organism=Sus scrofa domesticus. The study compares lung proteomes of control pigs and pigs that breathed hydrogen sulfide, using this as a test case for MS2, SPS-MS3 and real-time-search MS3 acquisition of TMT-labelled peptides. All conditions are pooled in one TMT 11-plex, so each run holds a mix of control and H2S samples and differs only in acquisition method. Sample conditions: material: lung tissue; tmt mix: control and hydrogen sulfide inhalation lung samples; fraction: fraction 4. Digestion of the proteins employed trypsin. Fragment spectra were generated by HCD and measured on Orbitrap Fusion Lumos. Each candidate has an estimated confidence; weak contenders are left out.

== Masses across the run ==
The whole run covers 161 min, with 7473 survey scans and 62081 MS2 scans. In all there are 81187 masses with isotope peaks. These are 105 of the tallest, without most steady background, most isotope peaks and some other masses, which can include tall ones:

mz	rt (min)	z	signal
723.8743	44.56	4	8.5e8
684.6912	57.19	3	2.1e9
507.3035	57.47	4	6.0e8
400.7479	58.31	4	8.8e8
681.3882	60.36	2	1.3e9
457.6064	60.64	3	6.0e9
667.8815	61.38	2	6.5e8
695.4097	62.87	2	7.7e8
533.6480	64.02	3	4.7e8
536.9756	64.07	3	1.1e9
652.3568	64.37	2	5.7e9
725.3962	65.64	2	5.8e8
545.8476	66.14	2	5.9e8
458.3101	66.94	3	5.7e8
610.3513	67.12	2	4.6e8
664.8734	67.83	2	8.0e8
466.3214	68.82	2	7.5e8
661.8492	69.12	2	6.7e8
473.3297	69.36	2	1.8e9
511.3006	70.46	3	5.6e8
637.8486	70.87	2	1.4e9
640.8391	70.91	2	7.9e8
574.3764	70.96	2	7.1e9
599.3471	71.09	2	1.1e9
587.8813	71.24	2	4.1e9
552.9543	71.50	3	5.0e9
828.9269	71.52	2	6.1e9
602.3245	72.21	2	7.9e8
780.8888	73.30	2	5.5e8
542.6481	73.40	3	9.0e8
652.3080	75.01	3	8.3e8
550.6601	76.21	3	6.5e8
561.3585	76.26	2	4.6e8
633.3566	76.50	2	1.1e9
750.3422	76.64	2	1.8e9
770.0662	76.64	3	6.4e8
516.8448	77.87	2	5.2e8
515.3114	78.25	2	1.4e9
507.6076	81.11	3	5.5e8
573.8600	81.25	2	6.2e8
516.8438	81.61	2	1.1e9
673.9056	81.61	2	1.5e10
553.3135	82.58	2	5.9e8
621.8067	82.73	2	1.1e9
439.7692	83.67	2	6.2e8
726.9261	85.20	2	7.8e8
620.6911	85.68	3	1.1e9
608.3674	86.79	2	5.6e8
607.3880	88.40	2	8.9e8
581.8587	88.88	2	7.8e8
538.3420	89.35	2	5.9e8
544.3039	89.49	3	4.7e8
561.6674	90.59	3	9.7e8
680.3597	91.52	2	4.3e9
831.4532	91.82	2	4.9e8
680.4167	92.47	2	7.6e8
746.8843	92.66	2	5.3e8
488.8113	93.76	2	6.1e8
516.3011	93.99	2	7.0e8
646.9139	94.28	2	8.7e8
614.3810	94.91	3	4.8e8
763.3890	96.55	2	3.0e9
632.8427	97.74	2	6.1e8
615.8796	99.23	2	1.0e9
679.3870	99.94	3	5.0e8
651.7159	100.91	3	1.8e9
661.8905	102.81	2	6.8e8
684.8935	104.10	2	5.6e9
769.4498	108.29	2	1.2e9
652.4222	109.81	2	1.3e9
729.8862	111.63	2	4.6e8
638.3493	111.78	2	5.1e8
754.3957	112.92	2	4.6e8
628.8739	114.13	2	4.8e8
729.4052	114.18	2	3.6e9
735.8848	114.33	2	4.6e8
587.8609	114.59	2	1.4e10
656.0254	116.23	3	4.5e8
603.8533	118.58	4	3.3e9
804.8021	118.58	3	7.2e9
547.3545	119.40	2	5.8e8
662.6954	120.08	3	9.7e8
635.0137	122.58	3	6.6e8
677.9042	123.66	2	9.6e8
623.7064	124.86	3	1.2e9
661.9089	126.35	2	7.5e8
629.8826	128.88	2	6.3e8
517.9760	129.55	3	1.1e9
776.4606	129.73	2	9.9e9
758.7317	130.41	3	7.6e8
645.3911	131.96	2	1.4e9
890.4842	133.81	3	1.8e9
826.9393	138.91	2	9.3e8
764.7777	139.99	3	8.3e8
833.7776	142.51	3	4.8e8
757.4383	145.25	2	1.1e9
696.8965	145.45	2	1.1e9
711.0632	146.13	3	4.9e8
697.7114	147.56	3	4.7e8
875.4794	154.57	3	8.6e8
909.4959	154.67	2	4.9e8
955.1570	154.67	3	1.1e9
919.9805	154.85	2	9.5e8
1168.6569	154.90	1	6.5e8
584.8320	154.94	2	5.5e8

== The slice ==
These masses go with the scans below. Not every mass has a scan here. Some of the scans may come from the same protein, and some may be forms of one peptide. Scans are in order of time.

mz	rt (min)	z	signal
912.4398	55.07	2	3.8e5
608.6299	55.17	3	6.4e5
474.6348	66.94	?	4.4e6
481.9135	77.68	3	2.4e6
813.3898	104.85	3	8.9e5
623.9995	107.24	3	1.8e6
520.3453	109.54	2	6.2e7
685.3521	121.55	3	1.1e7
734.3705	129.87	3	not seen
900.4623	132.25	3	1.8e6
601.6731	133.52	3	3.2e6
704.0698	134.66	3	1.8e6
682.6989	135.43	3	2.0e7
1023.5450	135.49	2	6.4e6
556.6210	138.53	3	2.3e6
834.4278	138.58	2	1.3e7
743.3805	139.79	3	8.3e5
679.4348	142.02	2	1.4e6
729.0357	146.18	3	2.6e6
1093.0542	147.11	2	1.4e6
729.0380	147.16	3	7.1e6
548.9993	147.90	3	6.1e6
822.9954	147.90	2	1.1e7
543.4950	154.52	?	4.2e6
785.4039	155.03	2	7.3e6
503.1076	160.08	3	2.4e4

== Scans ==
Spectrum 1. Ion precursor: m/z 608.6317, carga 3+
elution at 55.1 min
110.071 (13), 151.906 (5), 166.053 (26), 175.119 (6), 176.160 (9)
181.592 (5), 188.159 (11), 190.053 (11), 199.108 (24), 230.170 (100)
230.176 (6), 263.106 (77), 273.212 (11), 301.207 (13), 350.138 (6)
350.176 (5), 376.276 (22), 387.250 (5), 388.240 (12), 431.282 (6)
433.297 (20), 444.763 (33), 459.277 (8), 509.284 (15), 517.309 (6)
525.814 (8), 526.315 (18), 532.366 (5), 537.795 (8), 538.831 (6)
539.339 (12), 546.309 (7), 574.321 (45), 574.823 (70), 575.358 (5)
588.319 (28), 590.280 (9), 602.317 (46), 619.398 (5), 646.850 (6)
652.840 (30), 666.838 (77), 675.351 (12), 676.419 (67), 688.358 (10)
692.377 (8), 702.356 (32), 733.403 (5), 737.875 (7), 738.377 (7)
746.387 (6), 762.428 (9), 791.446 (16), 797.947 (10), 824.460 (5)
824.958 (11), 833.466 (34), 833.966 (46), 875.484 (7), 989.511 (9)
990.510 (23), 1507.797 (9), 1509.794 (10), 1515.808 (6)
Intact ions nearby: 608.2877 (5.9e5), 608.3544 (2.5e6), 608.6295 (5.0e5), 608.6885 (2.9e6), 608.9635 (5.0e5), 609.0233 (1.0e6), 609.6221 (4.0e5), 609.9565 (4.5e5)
Top hit: [+229.1629]-GK[+229.1629]EDEGEEAASPM[+15.9949] (95%)
From: Cytoplasmic dynein 1 heavy chain 1 (A0A480ITF4)
Ion assignments: 230.170: intact tag | 666.838: b8 2+ | 263.106: y2 | 602.317: b7 2+ | 444.763: b4 2+ | 702.356: b9 2+ | 166.053: y1 | 199.108: y2-CH4SO | 509.284: b5 2+ | 537.795: b6 2+ | 738.377: b10 2+ 13C | 737.875: b10 2+ | 350.138: y3 | 387.250: b3 2+

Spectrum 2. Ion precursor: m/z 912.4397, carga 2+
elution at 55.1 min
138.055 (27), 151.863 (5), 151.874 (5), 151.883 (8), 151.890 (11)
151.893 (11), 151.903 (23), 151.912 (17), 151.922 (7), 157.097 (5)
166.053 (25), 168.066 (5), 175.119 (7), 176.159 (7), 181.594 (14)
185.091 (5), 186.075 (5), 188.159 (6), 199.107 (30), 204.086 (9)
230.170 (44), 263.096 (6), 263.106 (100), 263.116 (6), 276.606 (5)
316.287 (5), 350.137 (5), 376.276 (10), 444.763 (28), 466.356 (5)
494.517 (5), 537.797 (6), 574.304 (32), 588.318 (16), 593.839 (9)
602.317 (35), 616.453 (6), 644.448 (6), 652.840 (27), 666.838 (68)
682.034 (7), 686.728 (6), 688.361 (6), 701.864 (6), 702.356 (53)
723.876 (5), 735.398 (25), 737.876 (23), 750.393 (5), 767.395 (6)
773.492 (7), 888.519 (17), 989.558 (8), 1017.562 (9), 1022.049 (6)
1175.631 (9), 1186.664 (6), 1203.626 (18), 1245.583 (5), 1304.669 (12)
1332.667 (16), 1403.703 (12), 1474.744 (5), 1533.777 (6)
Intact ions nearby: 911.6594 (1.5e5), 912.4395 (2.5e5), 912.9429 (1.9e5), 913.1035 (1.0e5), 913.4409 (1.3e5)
The same neutral mass as scan 1, in a different charge state and at about the same time. Shared peaks include that scan's b6 2+, b7 2+, b8 2+, b9 2+, b10 2+, y1, y2 and y3.
Top hit: [+229.1629]-GK[+229.1629]EDEGEEAASPM[+15.9949] (95%)
From: Cytoplasmic dynein 1 heavy chain 1 (A0A480ITF4)
Ion assignments: 263.106: y2 | 666.838: b8 2+ | 702.356: b9 2+ | 230.170: intact tag | 602.317: b7 2+ | 199.107: y2-CH4SO | 166.053: y1 | 737.876: b10 2+ | 1203.626: b7 | 888.519: b4 | 1332.667: b8 | 1304.669: a8 | 1403.703: b9 | 1017.562: b5 | 1175.631: a7 | 773.492: b3 | 644.448: b2 | 616.453: a2 | 537.797: b6 2+ | 350.137: y3 | 1474.744: b10 | 185.091: int SP | 157.097: int SP-CO

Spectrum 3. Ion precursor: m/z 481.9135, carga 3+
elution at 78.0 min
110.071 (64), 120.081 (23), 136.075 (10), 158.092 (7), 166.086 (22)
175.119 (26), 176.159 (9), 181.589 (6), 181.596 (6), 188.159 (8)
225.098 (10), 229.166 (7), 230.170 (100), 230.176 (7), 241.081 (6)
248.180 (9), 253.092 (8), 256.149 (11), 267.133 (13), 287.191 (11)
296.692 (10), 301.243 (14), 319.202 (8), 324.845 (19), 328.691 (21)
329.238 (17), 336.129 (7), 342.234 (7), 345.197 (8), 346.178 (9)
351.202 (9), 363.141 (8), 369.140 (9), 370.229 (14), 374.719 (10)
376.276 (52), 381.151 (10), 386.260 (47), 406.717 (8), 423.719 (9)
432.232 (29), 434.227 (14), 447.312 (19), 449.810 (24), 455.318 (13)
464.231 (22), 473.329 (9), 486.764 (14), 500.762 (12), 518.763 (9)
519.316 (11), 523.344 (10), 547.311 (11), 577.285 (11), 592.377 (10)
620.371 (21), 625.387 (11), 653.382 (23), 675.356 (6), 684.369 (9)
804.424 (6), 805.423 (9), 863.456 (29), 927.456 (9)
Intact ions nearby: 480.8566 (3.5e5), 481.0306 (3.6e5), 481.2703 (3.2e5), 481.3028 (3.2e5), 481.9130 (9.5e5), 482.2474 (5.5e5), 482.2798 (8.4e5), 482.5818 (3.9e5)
Top hit: [+229.1629]-GM[+15.9949]LHQDHITF (90%)
From: Cytoplasmic dynein 1 heavy chain 1 (A0A480ITF4)
Ion assignments: 230.170: intact tag | 110.071: immonium H | 863.456: b6-CH4SO | 120.081: immonium F | 464.231: b6 2+ | 166.086: y1 | 620.371: b4-CH4SO | 370.229: b2-CH4SO | 434.227: b2 | 267.133: y2 | 287.191: b1 | 547.311: b3 | 519.316: a3 | 381.151: int HQD | 927.456: b6 | 684.369: b4 | 406.717: b5 2+

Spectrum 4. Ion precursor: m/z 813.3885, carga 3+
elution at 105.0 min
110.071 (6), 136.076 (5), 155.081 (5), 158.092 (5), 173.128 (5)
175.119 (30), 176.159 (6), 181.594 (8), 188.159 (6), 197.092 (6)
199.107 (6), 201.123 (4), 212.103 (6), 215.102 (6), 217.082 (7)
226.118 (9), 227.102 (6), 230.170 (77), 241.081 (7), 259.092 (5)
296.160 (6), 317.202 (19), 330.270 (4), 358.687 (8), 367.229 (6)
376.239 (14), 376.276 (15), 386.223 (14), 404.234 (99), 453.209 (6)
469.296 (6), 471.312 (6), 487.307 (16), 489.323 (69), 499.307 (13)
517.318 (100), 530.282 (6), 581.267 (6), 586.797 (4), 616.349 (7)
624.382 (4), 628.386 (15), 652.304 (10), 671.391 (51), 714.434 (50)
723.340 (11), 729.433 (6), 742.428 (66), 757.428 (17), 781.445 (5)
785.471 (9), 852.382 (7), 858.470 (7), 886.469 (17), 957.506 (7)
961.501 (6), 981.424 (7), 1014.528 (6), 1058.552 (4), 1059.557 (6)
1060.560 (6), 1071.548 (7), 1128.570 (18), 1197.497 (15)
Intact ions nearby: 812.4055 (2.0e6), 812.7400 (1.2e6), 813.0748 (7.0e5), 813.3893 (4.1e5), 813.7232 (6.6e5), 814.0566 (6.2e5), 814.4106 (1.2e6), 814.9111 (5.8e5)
Top hit: [+42.0106]-VEK[+229.1629]EEAGGGISEEEAAQYDR (99%)
From: SUMO-activating enzyme subunit 1 (SAE1, A0A5G2QL83)
Ion assignments: 230.170: intact tag | 175.119: y1 | 1128.570: b9 | 757.428: b4 | 886.469: b5 | 1197.497: y10 | 628.386: b3 | 723.340: y6 | 652.304: y5 | 981.424: y8 | 852.382: y7 | 1071.548: b8 | 957.506: b6 | 858.470: a5 | 729.433: a4 | 453.209: y3 | 1014.528: b7 | 581.267: y4 | 136.076: immonium Y | 158.092: y1-NH3

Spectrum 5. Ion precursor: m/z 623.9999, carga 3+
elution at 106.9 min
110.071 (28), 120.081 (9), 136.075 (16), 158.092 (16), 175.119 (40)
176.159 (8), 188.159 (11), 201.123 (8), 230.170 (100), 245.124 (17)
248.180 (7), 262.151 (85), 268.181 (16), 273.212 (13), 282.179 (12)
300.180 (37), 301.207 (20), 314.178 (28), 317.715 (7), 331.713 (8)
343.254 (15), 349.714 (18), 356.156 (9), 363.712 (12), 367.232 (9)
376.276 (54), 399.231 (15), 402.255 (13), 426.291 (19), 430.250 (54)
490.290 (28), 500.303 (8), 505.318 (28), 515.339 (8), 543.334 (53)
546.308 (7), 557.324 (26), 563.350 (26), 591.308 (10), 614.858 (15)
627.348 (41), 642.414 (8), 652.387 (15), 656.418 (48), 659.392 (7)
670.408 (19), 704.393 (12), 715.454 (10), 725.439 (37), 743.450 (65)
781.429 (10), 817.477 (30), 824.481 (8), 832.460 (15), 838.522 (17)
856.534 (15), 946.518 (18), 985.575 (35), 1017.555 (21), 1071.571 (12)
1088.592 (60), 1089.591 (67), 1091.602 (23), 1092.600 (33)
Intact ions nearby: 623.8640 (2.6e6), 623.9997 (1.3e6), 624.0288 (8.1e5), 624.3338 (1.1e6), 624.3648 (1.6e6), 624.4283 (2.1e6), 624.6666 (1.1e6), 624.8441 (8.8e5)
Top hit: [+229.1629]-LM[+15.9949]HVAYEEFEK[+229.1629] (99%)
From: Cytoplasmic dynein 1 heavy chain 1 (A0A480ITF4)
Ion assignments: 230.170: intact tag | 376.276: y1 | 627.348: b3 | 505.318: y2 | 314.178: b3 2+ | 110.071: immonium H | 490.290: b2 | 563.350: b3-CH4SO | 426.291: b2-CH4SO | 136.075: immonium Y | 399.231: b5 2+ | 652.387: y3 | 343.254: b1 | 363.712: b4 2+ | 781.429: y4 | 120.081: immonium F
Further peaks fit a co-eluting peptide: [+229.1629]-AEILSLESR (2+, m/z 623.86): 175.119: y1 | 262.151: y2 | 430.250: b2 | 543.334: b3 | 591.308: y5 | 656.418: b4 | 704.393: y6 | 743.450: b5 | 817.477: y7 | 856.534: b6 | 946.518: y8 | 985.575: b7

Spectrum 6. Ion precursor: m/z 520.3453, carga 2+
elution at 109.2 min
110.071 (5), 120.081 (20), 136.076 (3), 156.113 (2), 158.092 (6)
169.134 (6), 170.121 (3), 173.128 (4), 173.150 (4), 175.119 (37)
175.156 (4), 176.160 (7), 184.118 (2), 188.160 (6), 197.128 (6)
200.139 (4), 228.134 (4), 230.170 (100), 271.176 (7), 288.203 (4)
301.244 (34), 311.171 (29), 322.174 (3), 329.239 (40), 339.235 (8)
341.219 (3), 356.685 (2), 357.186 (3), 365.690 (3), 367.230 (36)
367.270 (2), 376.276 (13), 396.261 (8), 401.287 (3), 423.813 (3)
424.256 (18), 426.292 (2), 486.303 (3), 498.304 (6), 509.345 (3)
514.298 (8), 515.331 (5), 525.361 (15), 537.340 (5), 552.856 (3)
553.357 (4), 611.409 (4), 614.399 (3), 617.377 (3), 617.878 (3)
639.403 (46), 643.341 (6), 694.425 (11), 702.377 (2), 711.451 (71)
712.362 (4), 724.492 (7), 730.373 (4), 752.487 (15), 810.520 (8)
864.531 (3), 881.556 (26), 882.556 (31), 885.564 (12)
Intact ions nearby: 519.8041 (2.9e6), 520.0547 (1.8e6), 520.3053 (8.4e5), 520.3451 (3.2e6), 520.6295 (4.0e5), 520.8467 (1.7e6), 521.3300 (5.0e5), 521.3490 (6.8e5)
Top hit: [+229.1629]-VPVNLLR (99%)
From: Cytoplasmic dynein 1 heavy chain 1 (A0A480ITF4)
Ion assignments: 230.170: intact tag | 711.451: y6 | 639.403: b4 | 329.239: b1 | 175.119: y1 | 301.244: a1 | 311.171: int PVN | 424.256: int PVNL | 752.487: b5 | 525.361: b3 | 694.425: y6-NH3 | 271.176: y2-NH3 | 724.492: a5 | 498.304: y4-NH3 | 169.134: int PV-CO | 158.092: y1-NH3 | 197.128: int PV | 515.331: y4 | 537.340: int PVNLL | 228.134: int NL | 611.409: a4 | 200.139: int NL-CO | 288.203: y2 | 614.399: y5 | 341.219: int NLL | 401.287: y3 | 426.292: b2

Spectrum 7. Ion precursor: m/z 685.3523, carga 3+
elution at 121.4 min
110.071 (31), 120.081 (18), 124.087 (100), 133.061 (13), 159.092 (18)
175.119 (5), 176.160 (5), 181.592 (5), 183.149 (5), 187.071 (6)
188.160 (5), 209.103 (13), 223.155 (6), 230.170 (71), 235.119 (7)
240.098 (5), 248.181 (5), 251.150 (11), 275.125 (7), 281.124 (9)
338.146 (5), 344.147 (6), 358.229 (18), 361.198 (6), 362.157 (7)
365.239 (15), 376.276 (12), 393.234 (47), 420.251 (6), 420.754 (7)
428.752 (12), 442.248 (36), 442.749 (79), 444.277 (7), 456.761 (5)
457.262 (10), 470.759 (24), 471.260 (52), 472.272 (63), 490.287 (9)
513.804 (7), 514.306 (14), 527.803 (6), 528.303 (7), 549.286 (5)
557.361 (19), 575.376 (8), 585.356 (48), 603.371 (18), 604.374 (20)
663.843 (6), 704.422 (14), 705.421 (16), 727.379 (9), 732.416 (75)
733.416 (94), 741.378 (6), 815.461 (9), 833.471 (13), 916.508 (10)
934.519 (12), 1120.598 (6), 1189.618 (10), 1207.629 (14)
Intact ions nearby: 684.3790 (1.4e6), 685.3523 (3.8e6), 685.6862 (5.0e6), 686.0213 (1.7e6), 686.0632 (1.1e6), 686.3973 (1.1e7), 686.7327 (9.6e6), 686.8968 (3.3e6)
Top hit: [+229.1629]-QNLFTTWSHHLQQAN (99%)
From: Cytoplasmic dynein 1 heavy chain 1 (A0A480ITF4)
Ion assignments: 230.170: intact tag | 472.272: b2 | 585.356: b3 | 110.071: immonium H | 557.361: a3 | 120.081: immonium F | 159.092: immonium W | 358.229: b1 | 1207.629: b8 | 833.471: b5 | 133.061: y1 | 934.519: b6 | 916.508: b6-H2O | 1189.618: b8-H2O | 815.461: b5-H2O | 444.277: a2 | 362.157: int SHH | 663.843: b9-H2O 2+ | 344.147: int SHH-H2O | 1120.598: b7 | 741.378: b10 2+ | 187.071: y2-NH3

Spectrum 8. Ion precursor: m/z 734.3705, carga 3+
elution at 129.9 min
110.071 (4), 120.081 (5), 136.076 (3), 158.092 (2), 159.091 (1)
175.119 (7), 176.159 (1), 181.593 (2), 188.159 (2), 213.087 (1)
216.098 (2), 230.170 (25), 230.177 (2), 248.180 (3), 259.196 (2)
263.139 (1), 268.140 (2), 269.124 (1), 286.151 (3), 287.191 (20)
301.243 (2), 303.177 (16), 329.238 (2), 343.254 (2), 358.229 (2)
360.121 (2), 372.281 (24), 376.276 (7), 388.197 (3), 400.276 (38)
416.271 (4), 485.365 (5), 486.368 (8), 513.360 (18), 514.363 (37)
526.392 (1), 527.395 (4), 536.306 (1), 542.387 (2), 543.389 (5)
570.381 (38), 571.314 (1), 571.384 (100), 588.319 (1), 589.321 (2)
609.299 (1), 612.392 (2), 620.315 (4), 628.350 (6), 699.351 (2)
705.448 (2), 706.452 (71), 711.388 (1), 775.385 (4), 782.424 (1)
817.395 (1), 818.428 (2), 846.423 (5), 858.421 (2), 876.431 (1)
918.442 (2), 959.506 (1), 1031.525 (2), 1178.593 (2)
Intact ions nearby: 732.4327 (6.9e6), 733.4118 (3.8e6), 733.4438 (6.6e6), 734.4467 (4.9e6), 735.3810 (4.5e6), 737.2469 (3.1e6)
Top hit: [+229.1629]-VSPDM[+15.9949]AIFITM[+15.9949]NPGYAGR (90%)
From: Cytoplasmic dynein 1 heavy chain 1 (A0A480ITF4)
Ion assignments: 230.170: intact tag | 303.177: y3 | 175.119: y1 | 628.350: b4 | 846.423: b6 | 120.081: immonium F | 775.385: b5 | 620.315: y6 | 416.271: b2 | 286.151: y3-NH3 | 136.076: immonium Y | 1178.593: y11-CH4SO | 918.442: y9-CH4SO | 329.238: b1 | 158.092: y1-NH3 | 1031.525: y10-CH4SO | 301.243: a1 | 818.428: a6 | 959.506: b7 | 782.424: b6-CH4SO | 711.388: b5-CH4SO | 817.395: y8-CH4SO

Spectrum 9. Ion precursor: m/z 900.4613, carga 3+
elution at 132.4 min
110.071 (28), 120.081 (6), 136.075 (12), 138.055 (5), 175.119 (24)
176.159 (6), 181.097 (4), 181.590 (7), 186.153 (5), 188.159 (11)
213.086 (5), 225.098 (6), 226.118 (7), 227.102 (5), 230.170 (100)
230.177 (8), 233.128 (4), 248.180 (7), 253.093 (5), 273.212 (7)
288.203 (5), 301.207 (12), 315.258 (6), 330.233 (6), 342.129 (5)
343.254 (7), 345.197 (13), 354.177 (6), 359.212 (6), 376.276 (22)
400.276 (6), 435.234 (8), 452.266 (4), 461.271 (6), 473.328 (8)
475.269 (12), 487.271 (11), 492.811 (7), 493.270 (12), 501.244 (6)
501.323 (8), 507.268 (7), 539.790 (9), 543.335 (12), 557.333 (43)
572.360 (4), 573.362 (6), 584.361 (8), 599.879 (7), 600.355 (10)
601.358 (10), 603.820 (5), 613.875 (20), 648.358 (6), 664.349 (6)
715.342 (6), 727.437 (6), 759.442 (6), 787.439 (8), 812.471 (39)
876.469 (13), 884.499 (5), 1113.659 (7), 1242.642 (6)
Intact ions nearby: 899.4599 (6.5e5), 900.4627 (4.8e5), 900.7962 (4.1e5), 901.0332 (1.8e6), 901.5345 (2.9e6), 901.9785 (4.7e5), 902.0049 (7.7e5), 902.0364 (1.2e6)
Top hit: [+229.1629]-GLTM[+15.9949]LDHEQVSPEDPGAQFLIR with an M+1 precursor (75%)
From: SUMO-activating enzyme subunit 1 (SAE1, A0A5G2QL83), if the peptide is right
Ion assignments: 230.170: intact tag | 812.471: b6-CH4SO | 110.071: immonium H | 175.119: y1 | 876.469: b6 | 787.439: y7-NH3 | 584.361: b4-CH4SO | 501.323: b3 | 473.328: a3 | 507.268: b7 2+ | 400.276: b2 | 648.358: b4 | 120.081: immonium F | 1242.642: y11 | 288.203: y2 | 884.499: y8-NH3

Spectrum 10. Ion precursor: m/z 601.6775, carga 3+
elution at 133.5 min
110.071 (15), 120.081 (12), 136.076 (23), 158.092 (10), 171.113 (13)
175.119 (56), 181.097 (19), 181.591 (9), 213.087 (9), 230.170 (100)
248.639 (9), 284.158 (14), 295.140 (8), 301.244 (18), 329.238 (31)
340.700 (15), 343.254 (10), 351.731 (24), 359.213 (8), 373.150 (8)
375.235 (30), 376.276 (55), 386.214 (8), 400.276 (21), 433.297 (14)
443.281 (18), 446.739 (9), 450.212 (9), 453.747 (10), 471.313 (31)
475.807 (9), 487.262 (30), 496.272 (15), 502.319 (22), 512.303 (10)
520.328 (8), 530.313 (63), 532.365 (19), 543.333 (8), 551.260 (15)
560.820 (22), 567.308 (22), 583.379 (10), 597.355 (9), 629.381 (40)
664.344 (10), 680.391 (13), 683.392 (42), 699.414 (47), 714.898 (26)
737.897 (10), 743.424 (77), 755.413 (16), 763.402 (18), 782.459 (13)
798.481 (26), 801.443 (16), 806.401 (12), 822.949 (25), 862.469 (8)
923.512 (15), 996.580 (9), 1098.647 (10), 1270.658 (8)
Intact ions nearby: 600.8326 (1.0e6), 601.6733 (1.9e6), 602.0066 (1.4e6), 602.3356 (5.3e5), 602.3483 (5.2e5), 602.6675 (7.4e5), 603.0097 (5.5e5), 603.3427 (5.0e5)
Top hit: [+229.1629]-VNSVNPTVVLTAM[+15.9949]GR (90%)
From: Carbonyl reductase [NADPH] 2 (CBR2, Q29529)
Ion assignments: 230.170: intact tag | 743.424: b5 | 530.313: b3 | 175.119: y1 | 699.414: y7-CH4SO | 629.381: b4 | 329.238: b1 | 487.262: y5-CH4SO | 798.481: y8-CH4SO | 502.319: a3 | 443.281: b2 | 301.244: a1 | 923.512: b7-H2O | 551.260: y5 | 512.303: b3-H2O | 158.092: y1-NH3 | 664.344: y6 | 450.212: y4 | 996.580: y10-CH4SO | 386.214: y4-CH4SO

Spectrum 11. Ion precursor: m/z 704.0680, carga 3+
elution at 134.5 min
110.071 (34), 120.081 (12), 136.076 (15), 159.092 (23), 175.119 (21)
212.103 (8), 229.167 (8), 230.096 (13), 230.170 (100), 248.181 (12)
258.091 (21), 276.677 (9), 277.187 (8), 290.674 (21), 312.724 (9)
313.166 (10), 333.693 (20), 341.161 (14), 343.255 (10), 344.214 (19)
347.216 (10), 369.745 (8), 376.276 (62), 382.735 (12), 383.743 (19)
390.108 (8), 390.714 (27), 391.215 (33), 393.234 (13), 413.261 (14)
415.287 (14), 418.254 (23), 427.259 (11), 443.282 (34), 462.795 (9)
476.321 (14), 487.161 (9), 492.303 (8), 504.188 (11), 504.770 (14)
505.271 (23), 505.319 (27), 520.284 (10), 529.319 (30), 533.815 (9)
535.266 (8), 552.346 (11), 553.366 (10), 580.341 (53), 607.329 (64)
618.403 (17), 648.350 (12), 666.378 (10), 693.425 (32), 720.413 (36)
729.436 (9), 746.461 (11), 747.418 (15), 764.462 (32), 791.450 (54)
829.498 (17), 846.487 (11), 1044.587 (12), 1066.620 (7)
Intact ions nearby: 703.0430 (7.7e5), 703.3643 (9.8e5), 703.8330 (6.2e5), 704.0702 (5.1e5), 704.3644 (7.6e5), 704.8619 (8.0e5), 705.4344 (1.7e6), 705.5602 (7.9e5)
Top hit: [+229.1629]-NVHLAPGWLM[+15.9949]QLEK[+229.1629] (99%)
From: Cytoplasmic dynein 1 heavy chain 1 (A0A480ITF4)
Ion assignments: 230.170: intact tag | 376.276: y1 | 580.341: b3 | 443.282: b2 | 110.071: immonium H | 764.462: b5 | 693.425: b4 | 505.319: y2 | 159.092: immonium W | 290.674: b3 2+ | 344.214: b1 | 618.403: y3 | 829.498: y5-CH4SO | 415.287: a2 | 341.161: int PGW | 382.735: b5 2+ | 552.346: a3 | 746.461: y4 | 347.216: b4 2+ | 729.436: y4-NH3

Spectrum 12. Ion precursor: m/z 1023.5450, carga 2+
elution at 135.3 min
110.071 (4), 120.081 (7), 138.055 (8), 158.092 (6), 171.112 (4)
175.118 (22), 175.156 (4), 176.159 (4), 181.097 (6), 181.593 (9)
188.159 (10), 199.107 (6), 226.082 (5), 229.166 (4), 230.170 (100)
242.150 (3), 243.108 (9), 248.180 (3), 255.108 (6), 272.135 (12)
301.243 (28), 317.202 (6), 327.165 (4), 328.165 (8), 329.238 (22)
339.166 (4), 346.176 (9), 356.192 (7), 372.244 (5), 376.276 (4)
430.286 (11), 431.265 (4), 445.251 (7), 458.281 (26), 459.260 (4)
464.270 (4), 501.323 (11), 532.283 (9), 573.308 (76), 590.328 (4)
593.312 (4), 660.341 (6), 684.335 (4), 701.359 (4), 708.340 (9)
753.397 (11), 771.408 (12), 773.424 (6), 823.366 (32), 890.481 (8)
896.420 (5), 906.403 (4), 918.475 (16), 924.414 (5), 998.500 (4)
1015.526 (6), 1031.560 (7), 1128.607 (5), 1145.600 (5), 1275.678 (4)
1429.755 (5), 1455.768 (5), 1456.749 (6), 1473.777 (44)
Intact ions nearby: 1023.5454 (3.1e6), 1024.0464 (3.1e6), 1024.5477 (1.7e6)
Top hit: [+229.1629]-VEDPTFLNQLQSGVNR (99%)
From: Cytoplasmic dynein 1 heavy chain 1 (A0A480ITF4)
Ion assignments: 230.170: intact tag | 573.308: b3 | 1473.777: y13 | 301.243: a1 | 458.281: b2 | 175.118: y1 | 329.238: b1 | 918.475: b6 | 771.408: b5 | 272.135: y2-NH3 | 753.397: b5-H2O | 430.286: a2 | 346.176: int PTF | 243.108: int NQ | 532.283: y5 | 890.481: a6 | 328.165: int PTF-H2O | 120.081: immonium F | 356.192: int LNQ | 1031.560: b7 | 445.251: y4 | 199.107: int PT | 1015.526: y9 | 660.341: y6 | 773.424: y7 | 1456.749: y13-NH3 | 158.092: y1-NH3 | 181.097: int PT-H2O | 1455.768: y13-H2O | 1145.600: b8 | 1128.607: y10 | 1275.678: y11 | 701.359: int PTFLNQ | 171.112: int PT-CO | 998.500: y9-NH3 | 459.260: int PTFL | 242.150: int QL

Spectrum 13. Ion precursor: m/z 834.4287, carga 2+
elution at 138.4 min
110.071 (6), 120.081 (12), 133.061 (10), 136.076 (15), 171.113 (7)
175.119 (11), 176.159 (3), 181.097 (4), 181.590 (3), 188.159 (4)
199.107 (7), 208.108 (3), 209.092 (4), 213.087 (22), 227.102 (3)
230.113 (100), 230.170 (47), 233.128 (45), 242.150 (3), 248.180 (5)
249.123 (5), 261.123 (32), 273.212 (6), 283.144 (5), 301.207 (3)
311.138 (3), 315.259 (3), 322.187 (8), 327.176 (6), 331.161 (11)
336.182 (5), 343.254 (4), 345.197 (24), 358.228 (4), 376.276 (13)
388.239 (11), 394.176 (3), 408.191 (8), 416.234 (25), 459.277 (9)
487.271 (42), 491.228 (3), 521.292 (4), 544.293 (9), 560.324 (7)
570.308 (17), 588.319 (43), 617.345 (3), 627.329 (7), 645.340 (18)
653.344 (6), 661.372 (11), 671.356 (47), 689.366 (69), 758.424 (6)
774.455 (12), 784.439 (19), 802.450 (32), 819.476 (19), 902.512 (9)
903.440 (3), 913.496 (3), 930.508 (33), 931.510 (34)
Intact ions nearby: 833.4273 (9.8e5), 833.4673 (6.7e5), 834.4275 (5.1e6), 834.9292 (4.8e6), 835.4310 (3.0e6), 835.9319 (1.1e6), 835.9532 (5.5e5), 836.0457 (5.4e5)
Top hit: [+229.1629]-DAATTLQPYFTPN (99%)
From: Cytoplasmic dynein 1 heavy chain 1 (A0A480ITF4)
Ion assignments: 230.113: y2 | 689.366: b5 | 671.356: b5-H2O | 230.170: intact tag | 233.128: int PY-CO | 588.319: b4 | 487.271: b3 | 931.510: b7 13C | 930.508: b7 | 261.123: int PY | 802.450: b6 | 416.234: b2 | 345.197: b1 | 213.087: y2-NH3 | 784.439: b6-H2O | 570.308: b4-H2O | 136.076: immonium Y | 120.081: immonium F | 774.455: a6 | 661.372: a5 | 331.161: y3 | 388.239: a2 | 133.061: y1 | 459.277: a3 | 902.512: a7 | 408.191: int PYF | 560.324: a4 | 199.107: int TP | 171.113: int TP-CO | 249.123: int FT | 283.144: int YF-CO | 181.097: int TP-H2O | 242.150: int LQ | 311.138: int YF

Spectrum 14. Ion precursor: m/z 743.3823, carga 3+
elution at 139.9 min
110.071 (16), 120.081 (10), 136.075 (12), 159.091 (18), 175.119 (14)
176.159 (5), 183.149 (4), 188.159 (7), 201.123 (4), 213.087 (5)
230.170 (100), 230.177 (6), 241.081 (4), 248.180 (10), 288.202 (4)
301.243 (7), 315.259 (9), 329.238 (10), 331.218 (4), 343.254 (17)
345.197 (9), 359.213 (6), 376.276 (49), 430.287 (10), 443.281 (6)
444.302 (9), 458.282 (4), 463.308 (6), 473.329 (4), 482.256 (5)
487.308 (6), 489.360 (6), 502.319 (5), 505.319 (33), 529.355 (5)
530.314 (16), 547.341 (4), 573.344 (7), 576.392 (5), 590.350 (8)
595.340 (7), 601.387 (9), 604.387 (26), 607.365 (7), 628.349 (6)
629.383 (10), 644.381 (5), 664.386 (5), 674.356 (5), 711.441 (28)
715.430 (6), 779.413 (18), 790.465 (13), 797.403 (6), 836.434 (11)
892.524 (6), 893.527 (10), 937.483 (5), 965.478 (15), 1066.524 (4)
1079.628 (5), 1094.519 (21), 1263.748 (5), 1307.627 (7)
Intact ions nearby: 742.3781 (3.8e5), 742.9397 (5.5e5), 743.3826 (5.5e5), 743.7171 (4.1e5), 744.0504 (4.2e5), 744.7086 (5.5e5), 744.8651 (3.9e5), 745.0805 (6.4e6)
Top hit: [+229.1629]-LTYGDGEEVGGMWVEK[+229.1629] (99%)
From: Cytoplasmic dynein 1 heavy chain 1 (A0A480ITF4)
Ion assignments: 230.170: intact tag | 376.276: y1 | 505.319: y2 | 604.387: y3 | 1094.519: b8 | 159.091: immonium W | 779.413: b5 | 343.254: b1 | 965.478: b7 | 790.465: y4 | 136.075: immonium Y | 836.434: b6 | 444.302: b2 | 315.259: a1 | 607.365: b3 | 1307.627: b11 | 487.308: y2-H2O | 664.386: b4 | 937.483: a7 | 1066.524: a8

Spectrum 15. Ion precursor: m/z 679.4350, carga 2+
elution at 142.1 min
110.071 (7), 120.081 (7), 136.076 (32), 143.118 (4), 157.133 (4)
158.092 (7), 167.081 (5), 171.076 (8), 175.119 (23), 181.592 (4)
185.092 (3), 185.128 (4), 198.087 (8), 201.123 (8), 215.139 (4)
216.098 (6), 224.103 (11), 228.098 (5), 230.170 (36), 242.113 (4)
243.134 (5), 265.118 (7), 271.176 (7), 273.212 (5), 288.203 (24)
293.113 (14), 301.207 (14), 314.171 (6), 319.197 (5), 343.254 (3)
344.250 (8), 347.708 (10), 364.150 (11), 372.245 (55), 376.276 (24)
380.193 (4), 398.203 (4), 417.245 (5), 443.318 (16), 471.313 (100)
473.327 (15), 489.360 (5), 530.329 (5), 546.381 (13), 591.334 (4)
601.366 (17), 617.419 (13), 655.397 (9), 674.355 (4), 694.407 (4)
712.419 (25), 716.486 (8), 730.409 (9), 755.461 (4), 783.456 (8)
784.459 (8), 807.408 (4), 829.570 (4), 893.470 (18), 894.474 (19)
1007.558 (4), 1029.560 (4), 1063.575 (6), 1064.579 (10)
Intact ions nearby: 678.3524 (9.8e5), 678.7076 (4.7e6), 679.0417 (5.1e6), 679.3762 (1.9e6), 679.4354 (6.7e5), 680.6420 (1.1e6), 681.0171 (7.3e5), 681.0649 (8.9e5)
Top hit: NTISLLVAGLK[+229.1629] (90%)
From: Cytoplasmic dynein 1 heavy chain 1 (A0A480ITF4)
Ion assignments: 230.170: intact tag | 376.276: y1 | 546.381: y3 | 617.419: y4 | 716.486: y5 | 198.087: b2-H2O | 216.098: b2 | 489.360: y2 | 398.203: b4-H2O | 829.570: y6

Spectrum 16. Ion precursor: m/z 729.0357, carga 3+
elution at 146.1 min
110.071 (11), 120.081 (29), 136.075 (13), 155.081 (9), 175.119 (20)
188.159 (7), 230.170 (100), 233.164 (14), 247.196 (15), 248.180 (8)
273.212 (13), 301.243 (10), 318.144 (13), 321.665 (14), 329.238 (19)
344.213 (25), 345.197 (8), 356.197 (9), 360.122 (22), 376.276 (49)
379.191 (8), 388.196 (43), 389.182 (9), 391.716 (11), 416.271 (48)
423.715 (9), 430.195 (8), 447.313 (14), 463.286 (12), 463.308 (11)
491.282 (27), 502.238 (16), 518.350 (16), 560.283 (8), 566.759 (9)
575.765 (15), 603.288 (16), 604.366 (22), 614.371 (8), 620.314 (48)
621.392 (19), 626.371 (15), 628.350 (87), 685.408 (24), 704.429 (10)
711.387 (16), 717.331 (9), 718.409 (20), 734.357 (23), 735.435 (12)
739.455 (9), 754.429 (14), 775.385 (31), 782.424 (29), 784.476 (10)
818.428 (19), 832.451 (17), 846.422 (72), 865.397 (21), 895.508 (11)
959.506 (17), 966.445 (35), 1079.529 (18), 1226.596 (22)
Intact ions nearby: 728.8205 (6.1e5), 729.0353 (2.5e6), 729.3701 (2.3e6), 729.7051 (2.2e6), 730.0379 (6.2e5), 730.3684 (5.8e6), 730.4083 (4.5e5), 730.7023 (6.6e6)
Compared with scan 8, this peptide measures about 16.00 Da lighter. Shared peaks include that scan's b1, b2, b4, b5, b6, b7, y1 and y6.
Top hit: [+229.1629]-VSPDM[+15.9949]AIFITMNPGYAGR (99%)
From: Cytoplasmic dynein 1 heavy chain 1 (A0A480ITF4)
Ion assignments: 230.170: intact tag | 628.350: b4 | 846.422: b6 | 620.314: y6 | 416.271: b2 | 966.445: y9 | 775.385: b5 | 120.081: immonium F | 782.424: b6-CH4SO | 734.357: y7 | 360.122: int PDM[+15.9949] | 1226.596: y11 | 865.397: y8 | 175.119: y1 | 329.238: b1 | 818.428: a6 | 1079.529: y10 | 959.506: b7 | 603.288: y6-NH3 | 711.387: b5-CH4SO | 318.144: int PGY | 136.075: immonium Y | 895.508: b7-CH4SO | 301.243: a1 | 155.081: int PG | 717.331: y7-NH3 | 389.182: int PGYA

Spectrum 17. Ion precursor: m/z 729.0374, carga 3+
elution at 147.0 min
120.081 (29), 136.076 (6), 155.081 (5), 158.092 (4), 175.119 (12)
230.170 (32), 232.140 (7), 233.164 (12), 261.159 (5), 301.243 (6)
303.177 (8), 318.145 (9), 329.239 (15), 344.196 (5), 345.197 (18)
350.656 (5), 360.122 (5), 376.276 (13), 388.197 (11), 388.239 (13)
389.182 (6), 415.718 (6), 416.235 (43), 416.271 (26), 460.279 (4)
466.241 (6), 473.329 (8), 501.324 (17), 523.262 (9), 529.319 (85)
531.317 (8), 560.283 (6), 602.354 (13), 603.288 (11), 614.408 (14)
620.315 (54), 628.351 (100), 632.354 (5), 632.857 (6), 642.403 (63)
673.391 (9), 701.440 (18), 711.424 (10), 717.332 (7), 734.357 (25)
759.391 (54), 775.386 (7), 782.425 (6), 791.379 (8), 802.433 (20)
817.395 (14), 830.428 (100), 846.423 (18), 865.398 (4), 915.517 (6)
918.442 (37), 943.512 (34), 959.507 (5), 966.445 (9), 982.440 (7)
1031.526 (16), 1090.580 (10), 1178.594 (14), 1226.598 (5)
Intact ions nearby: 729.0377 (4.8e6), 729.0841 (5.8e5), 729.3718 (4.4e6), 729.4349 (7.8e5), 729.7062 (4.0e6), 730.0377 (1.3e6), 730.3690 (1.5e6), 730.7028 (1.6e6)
The same precursor as scan 16. A modification may sit on another residue here, which would move the fragments between the two sites. The peaks in common include scan 16's b1, b2, b4, y1, y6 and y7.
Top hit: [+229.1629]-VSPDMAIFITM[+15.9949]NPGYAGR (75%) or [+229.1629]-VSPDM[+15.9949]AIFITMNPGYAGR (25%)
The fragments leave the site open.
From: Cytoplasmic dynein 1 heavy chain 1 (A0A480ITF4)
Ion assignments, taking the likeliest candidate: 830.428: b6 | 628.351: b4 | 620.315: y6 | 759.391: b5 | 918.442: y9-CH4SO | 943.512: b7 | 230.170: intact tag | 120.081: immonium F | 416.271: b2 | 734.357: y7 | 802.433: a6 | 1031.526: y10-CH4SO | 329.239: b1 | 817.395: y8-CH4SO | 1178.594: y11-CH4SO | 233.164: int IF-CO | 175.119: y1 | 603.288: y6-NH3 | 1090.580: b8 | 318.145: int PGY | 523.262: y5 | 303.177: y3 | 717.332: y7-NH3 | 982.440: y9 | 232.140: y2 | 915.517: a7 | 389.182: int PGYA | 136.076: immonium Y | 301.243: a1 | 466.241: y4 | 261.159: int IF | 155.081: int PG | 158.092: y1-NH3

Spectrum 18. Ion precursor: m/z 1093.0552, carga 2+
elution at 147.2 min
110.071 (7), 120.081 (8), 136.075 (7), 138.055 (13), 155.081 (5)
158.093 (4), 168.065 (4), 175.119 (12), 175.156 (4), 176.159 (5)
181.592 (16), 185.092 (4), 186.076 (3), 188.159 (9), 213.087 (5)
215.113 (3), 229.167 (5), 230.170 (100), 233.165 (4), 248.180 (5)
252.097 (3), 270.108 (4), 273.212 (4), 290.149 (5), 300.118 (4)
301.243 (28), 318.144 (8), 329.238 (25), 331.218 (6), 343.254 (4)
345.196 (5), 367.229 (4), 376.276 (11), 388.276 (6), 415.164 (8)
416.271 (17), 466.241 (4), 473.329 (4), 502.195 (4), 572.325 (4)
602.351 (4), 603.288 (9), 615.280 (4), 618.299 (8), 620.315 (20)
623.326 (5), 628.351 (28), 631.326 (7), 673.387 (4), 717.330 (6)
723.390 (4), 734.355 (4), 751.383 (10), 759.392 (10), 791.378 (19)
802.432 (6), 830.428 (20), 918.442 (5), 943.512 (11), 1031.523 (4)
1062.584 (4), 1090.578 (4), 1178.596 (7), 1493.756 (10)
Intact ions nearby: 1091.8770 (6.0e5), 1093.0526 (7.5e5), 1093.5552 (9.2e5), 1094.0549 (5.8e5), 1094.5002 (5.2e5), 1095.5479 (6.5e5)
The same neutral mass as scan 16, in a different charge state. A modification may sit on another residue here, which would move the fragments between the two sites. Recurring here: scan 16's b1, b2, b4, y1, y6 and y7.
Top hit: [+229.1629]-VSPDMAIFITM[+15.9949]NPGYAGR (99%)
From: Cytoplasmic dynein 1 heavy chain 1 (A0A480ITF4)
Ion assignments: 230.170: intact tag | 628.351: b4 | 301.243: a1 | 329.238: b1 | 830.428: b6 | 620.315: y6 | 416.271: b2 | 175.119: y1 | 943.512: b7 | 759.392: b5 | 1493.756: y14-CH4SO | 603.288: y6-NH3 | 415.164: int PDMA | 120.081: immonium F | 318.144: int PGY | 1178.596: y11-CH4SO | 136.075: immonium Y | 802.432: a6 | 717.330: y7-NH3 | 388.276: a2 | 918.442: y9-CH4SO | 1062.584: a8 | 734.355: y7 | 1090.578: b8 | 466.241: y4 | 300.118: int SPD | 1031.523: y10-CH4SO | 158.093: y1-NH3 | 215.113: y2-NH3

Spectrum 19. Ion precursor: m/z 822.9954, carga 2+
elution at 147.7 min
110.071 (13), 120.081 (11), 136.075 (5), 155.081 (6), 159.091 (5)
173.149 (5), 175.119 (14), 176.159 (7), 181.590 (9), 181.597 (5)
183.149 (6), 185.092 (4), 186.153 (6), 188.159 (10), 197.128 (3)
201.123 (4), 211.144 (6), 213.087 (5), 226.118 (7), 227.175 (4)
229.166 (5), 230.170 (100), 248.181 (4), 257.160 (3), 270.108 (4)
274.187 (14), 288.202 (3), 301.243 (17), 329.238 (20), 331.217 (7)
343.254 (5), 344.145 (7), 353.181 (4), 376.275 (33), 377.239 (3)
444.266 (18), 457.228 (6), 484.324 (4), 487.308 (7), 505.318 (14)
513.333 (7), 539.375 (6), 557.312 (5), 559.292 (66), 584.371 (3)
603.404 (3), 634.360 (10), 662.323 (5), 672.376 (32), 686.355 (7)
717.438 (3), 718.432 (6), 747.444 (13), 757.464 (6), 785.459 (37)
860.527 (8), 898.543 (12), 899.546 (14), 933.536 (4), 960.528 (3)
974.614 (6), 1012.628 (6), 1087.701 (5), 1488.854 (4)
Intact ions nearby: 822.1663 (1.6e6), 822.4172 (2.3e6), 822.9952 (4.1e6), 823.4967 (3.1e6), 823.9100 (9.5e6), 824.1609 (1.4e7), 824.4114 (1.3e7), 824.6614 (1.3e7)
Top hit: [+229.1629]-VDDLLIIEEK[+229.1629] (99%)
From: Cytoplasmic dynein 1 heavy chain 1 (A0A480ITF4)
Ion assignments: 230.170: intact tag | 559.292: b3 | 785.459: b5 | 376.275: y1 | 672.376: b4 | 329.238: b1 | 444.266: b2 | 301.243: a1 | 505.318: y2 | 747.444: y4 | 898.543: b6 | 634.360: y3 | 860.527: y5 | 344.145: int DDL | 487.308: y6 2+ | 457.228: int DDLL | 757.464: a5 | 227.175: int LL

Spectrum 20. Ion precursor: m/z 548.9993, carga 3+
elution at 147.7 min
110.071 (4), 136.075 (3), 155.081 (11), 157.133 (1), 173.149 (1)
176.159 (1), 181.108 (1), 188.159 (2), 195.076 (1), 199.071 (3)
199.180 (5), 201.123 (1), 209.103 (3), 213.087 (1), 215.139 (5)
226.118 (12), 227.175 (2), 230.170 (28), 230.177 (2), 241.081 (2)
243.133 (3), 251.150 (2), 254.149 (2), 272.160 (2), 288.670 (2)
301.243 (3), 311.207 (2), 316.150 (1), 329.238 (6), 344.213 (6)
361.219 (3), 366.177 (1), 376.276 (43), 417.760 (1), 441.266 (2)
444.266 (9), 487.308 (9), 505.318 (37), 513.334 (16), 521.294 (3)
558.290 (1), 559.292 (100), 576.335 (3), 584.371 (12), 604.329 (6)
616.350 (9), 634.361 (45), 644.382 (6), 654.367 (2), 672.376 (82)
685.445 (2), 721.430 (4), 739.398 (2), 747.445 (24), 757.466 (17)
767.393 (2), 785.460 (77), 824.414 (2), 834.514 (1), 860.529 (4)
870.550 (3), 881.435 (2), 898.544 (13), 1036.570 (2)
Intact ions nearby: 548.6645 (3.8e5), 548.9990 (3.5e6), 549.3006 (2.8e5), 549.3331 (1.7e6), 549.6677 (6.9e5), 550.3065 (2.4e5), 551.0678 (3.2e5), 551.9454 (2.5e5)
Same neutral mass as scan 19, at another charge and at about the same time. Shared peaks include that scan's b5, b6, y1, y2, y3, y4, y5 and y6 2+.
Top hit: [+229.1629]-VDDLLIIEEK[+229.1629] (99%)
From: Cytoplasmic dynein 1 heavy chain 1 (A0A480ITF4)
Ion assignments: 559.292: b3 | 672.376: b4 | 785.460: b5 | 634.361: y3 | 376.276: y1 | 505.318: y2 | 230.170: intact tag | 747.445: y4 | 757.466: a5 | 898.544: b6 | 616.350: y3-H2O | 444.266: b2 | 487.308: y6 2+ | 644.382: a4 | 329.238: b1 | 215.139: int IE-CO | 199.180: int LL-CO | 860.529: y5 | 301.243: a1 | 870.550: a6 | 243.133: int IE | 227.175: int LL | 654.367: b4-H2O

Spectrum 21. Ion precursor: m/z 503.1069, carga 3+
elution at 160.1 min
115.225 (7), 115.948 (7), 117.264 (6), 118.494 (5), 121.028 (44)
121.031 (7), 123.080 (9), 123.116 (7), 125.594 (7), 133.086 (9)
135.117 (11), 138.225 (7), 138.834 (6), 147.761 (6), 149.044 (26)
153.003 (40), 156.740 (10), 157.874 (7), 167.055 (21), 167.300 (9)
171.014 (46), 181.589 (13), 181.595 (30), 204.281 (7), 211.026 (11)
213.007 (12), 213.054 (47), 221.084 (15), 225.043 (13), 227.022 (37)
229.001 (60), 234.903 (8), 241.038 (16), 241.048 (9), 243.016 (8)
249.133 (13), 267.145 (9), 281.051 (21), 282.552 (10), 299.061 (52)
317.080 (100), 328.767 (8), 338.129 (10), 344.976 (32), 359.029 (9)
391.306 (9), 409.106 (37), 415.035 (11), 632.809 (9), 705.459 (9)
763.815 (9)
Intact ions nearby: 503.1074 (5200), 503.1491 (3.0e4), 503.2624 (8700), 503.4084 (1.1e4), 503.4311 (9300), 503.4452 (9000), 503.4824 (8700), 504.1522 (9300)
Top hit: unidentified

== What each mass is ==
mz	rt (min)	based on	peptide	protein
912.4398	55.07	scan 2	[+229.1629]-GK[+229.1629]EDEGEEAASPM[+15.9949]	Cytoplasmic dynein 1 heavy chain 1 (A0A480ITF4)
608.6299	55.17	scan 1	[+229.1629]-GK[+229.1629]EDEGEEAASPM[+15.9949]	Cytoplasmic dynein 1 heavy chain 1 (A0A480ITF4)
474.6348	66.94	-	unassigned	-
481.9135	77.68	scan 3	[+229.1629]-GM[+15.9949]LHQDHITF	Cytoplasmic dynein 1 heavy chain 1 (A0A480ITF4)
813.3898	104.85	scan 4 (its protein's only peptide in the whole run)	[+42.0106]-VEK[+229.1629]EEAGGGISEEEAAQYDR	SAE1 (rests on one peptide)
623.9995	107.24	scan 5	[+229.1629]-LM[+15.9949]HVAYEEFEK[+229.1629]	Cytoplasmic dynein 1 heavy chain 1 (A0A480ITF4)
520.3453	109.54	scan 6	[+229.1629]-VPVNLLR	Cytoplasmic dynein 1 heavy chain 1 (A0A480ITF4)
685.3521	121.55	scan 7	[+229.1629]-QNLFTTWSHHLQQAN	Cytoplasmic dynein 1 heavy chain 1 (A0A480ITF4)
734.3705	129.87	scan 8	[+229.1629]-VSPDM[+15.9949]AIFITM[+15.9949]NPGYAGR	Cytoplasmic dynein 1 heavy chain 1 (A0A480ITF4)
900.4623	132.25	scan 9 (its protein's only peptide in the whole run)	[+229.1629]-GLTM[+15.9949]LDHEQVSPEDPGAQFLIR with an M+1 precursor (uncertain)	SAE1, if the peptide is right (rests on one peptide)
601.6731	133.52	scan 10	[+229.1629]-VNSVNPTVVLTAM[+15.9949]GR	CBR2
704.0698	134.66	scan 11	[+229.1629]-NVHLAPGWLM[+15.9949]QLEK[+229.1629]	Cytoplasmic dynein 1 heavy chain 1 (A0A480ITF4)
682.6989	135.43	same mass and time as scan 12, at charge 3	[+229.1629]-VEDPTFLNQLQSGVNR	Cytoplasmic dynein 1 heavy chain 1 (A0A480ITF4)
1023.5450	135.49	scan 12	[+229.1629]-VEDPTFLNQLQSGVNR	Cytoplasmic dynein 1 heavy chain 1 (A0A480ITF4)
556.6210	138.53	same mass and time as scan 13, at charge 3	[+229.1629]-DAATTLQPYFTPN	Cytoplasmic dynein 1 heavy chain 1 (A0A480ITF4)
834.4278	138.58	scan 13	[+229.1629]-DAATTLQPYFTPN	Cytoplasmic dynein 1 heavy chain 1 (A0A480ITF4)
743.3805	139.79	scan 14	[+229.1629]-LTYGDGEEVGGMWVEK[+229.1629]	Cytoplasmic dynein 1 heavy chain 1 (A0A480ITF4)
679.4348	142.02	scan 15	NTISLLVAGLK[+229.1629]	Cytoplasmic dynein 1 heavy chain 1 (A0A480ITF4)
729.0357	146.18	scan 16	[+229.1629]-VSPDM[+15.9949]AIFITMNPGYAGR	Cytoplasmic dynein 1 heavy chain 1 (A0A480ITF4)
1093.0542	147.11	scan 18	[+229.1629]-VSPDMAIFITM[+15.9949]NPGYAGR	Cytoplasmic dynein 1 heavy chain 1 (A0A480ITF4)
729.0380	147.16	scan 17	[+229.1629]-VSPDMAIFITM[+15.9949]NPGYAGR (site uncertain)	Cytoplasmic dynein 1 heavy chain 1 (A0A480ITF4)
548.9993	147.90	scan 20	[+229.1629]-VDDLLIIEEK[+229.1629]	Cytoplasmic dynein 1 heavy chain 1 (A0A480ITF4)
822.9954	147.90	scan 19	[+229.1629]-VDDLLIIEEK[+229.1629]	Cytoplasmic dynein 1 heavy chain 1 (A0A480ITF4)
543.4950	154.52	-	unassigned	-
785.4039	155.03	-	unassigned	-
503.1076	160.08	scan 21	unassigned	-

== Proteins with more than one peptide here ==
- Scans 1, 2, 3, 5, 6, 7, 8, 11, 12, 13, 14, 15, 16, 17, 18, 19 and 20: 12 peptides of Cytoplasmic dynein 1 heavy chain 1 (A0A480ITF4). These scans cover residues 256-271, 421-431, 819-829, 867-876, 2028-2045, 2211-2226, 2420-2432, 2438-2450, 3546-3560, 3894-3903, 4118-4131 and 4154-4160 of its 4666 residues.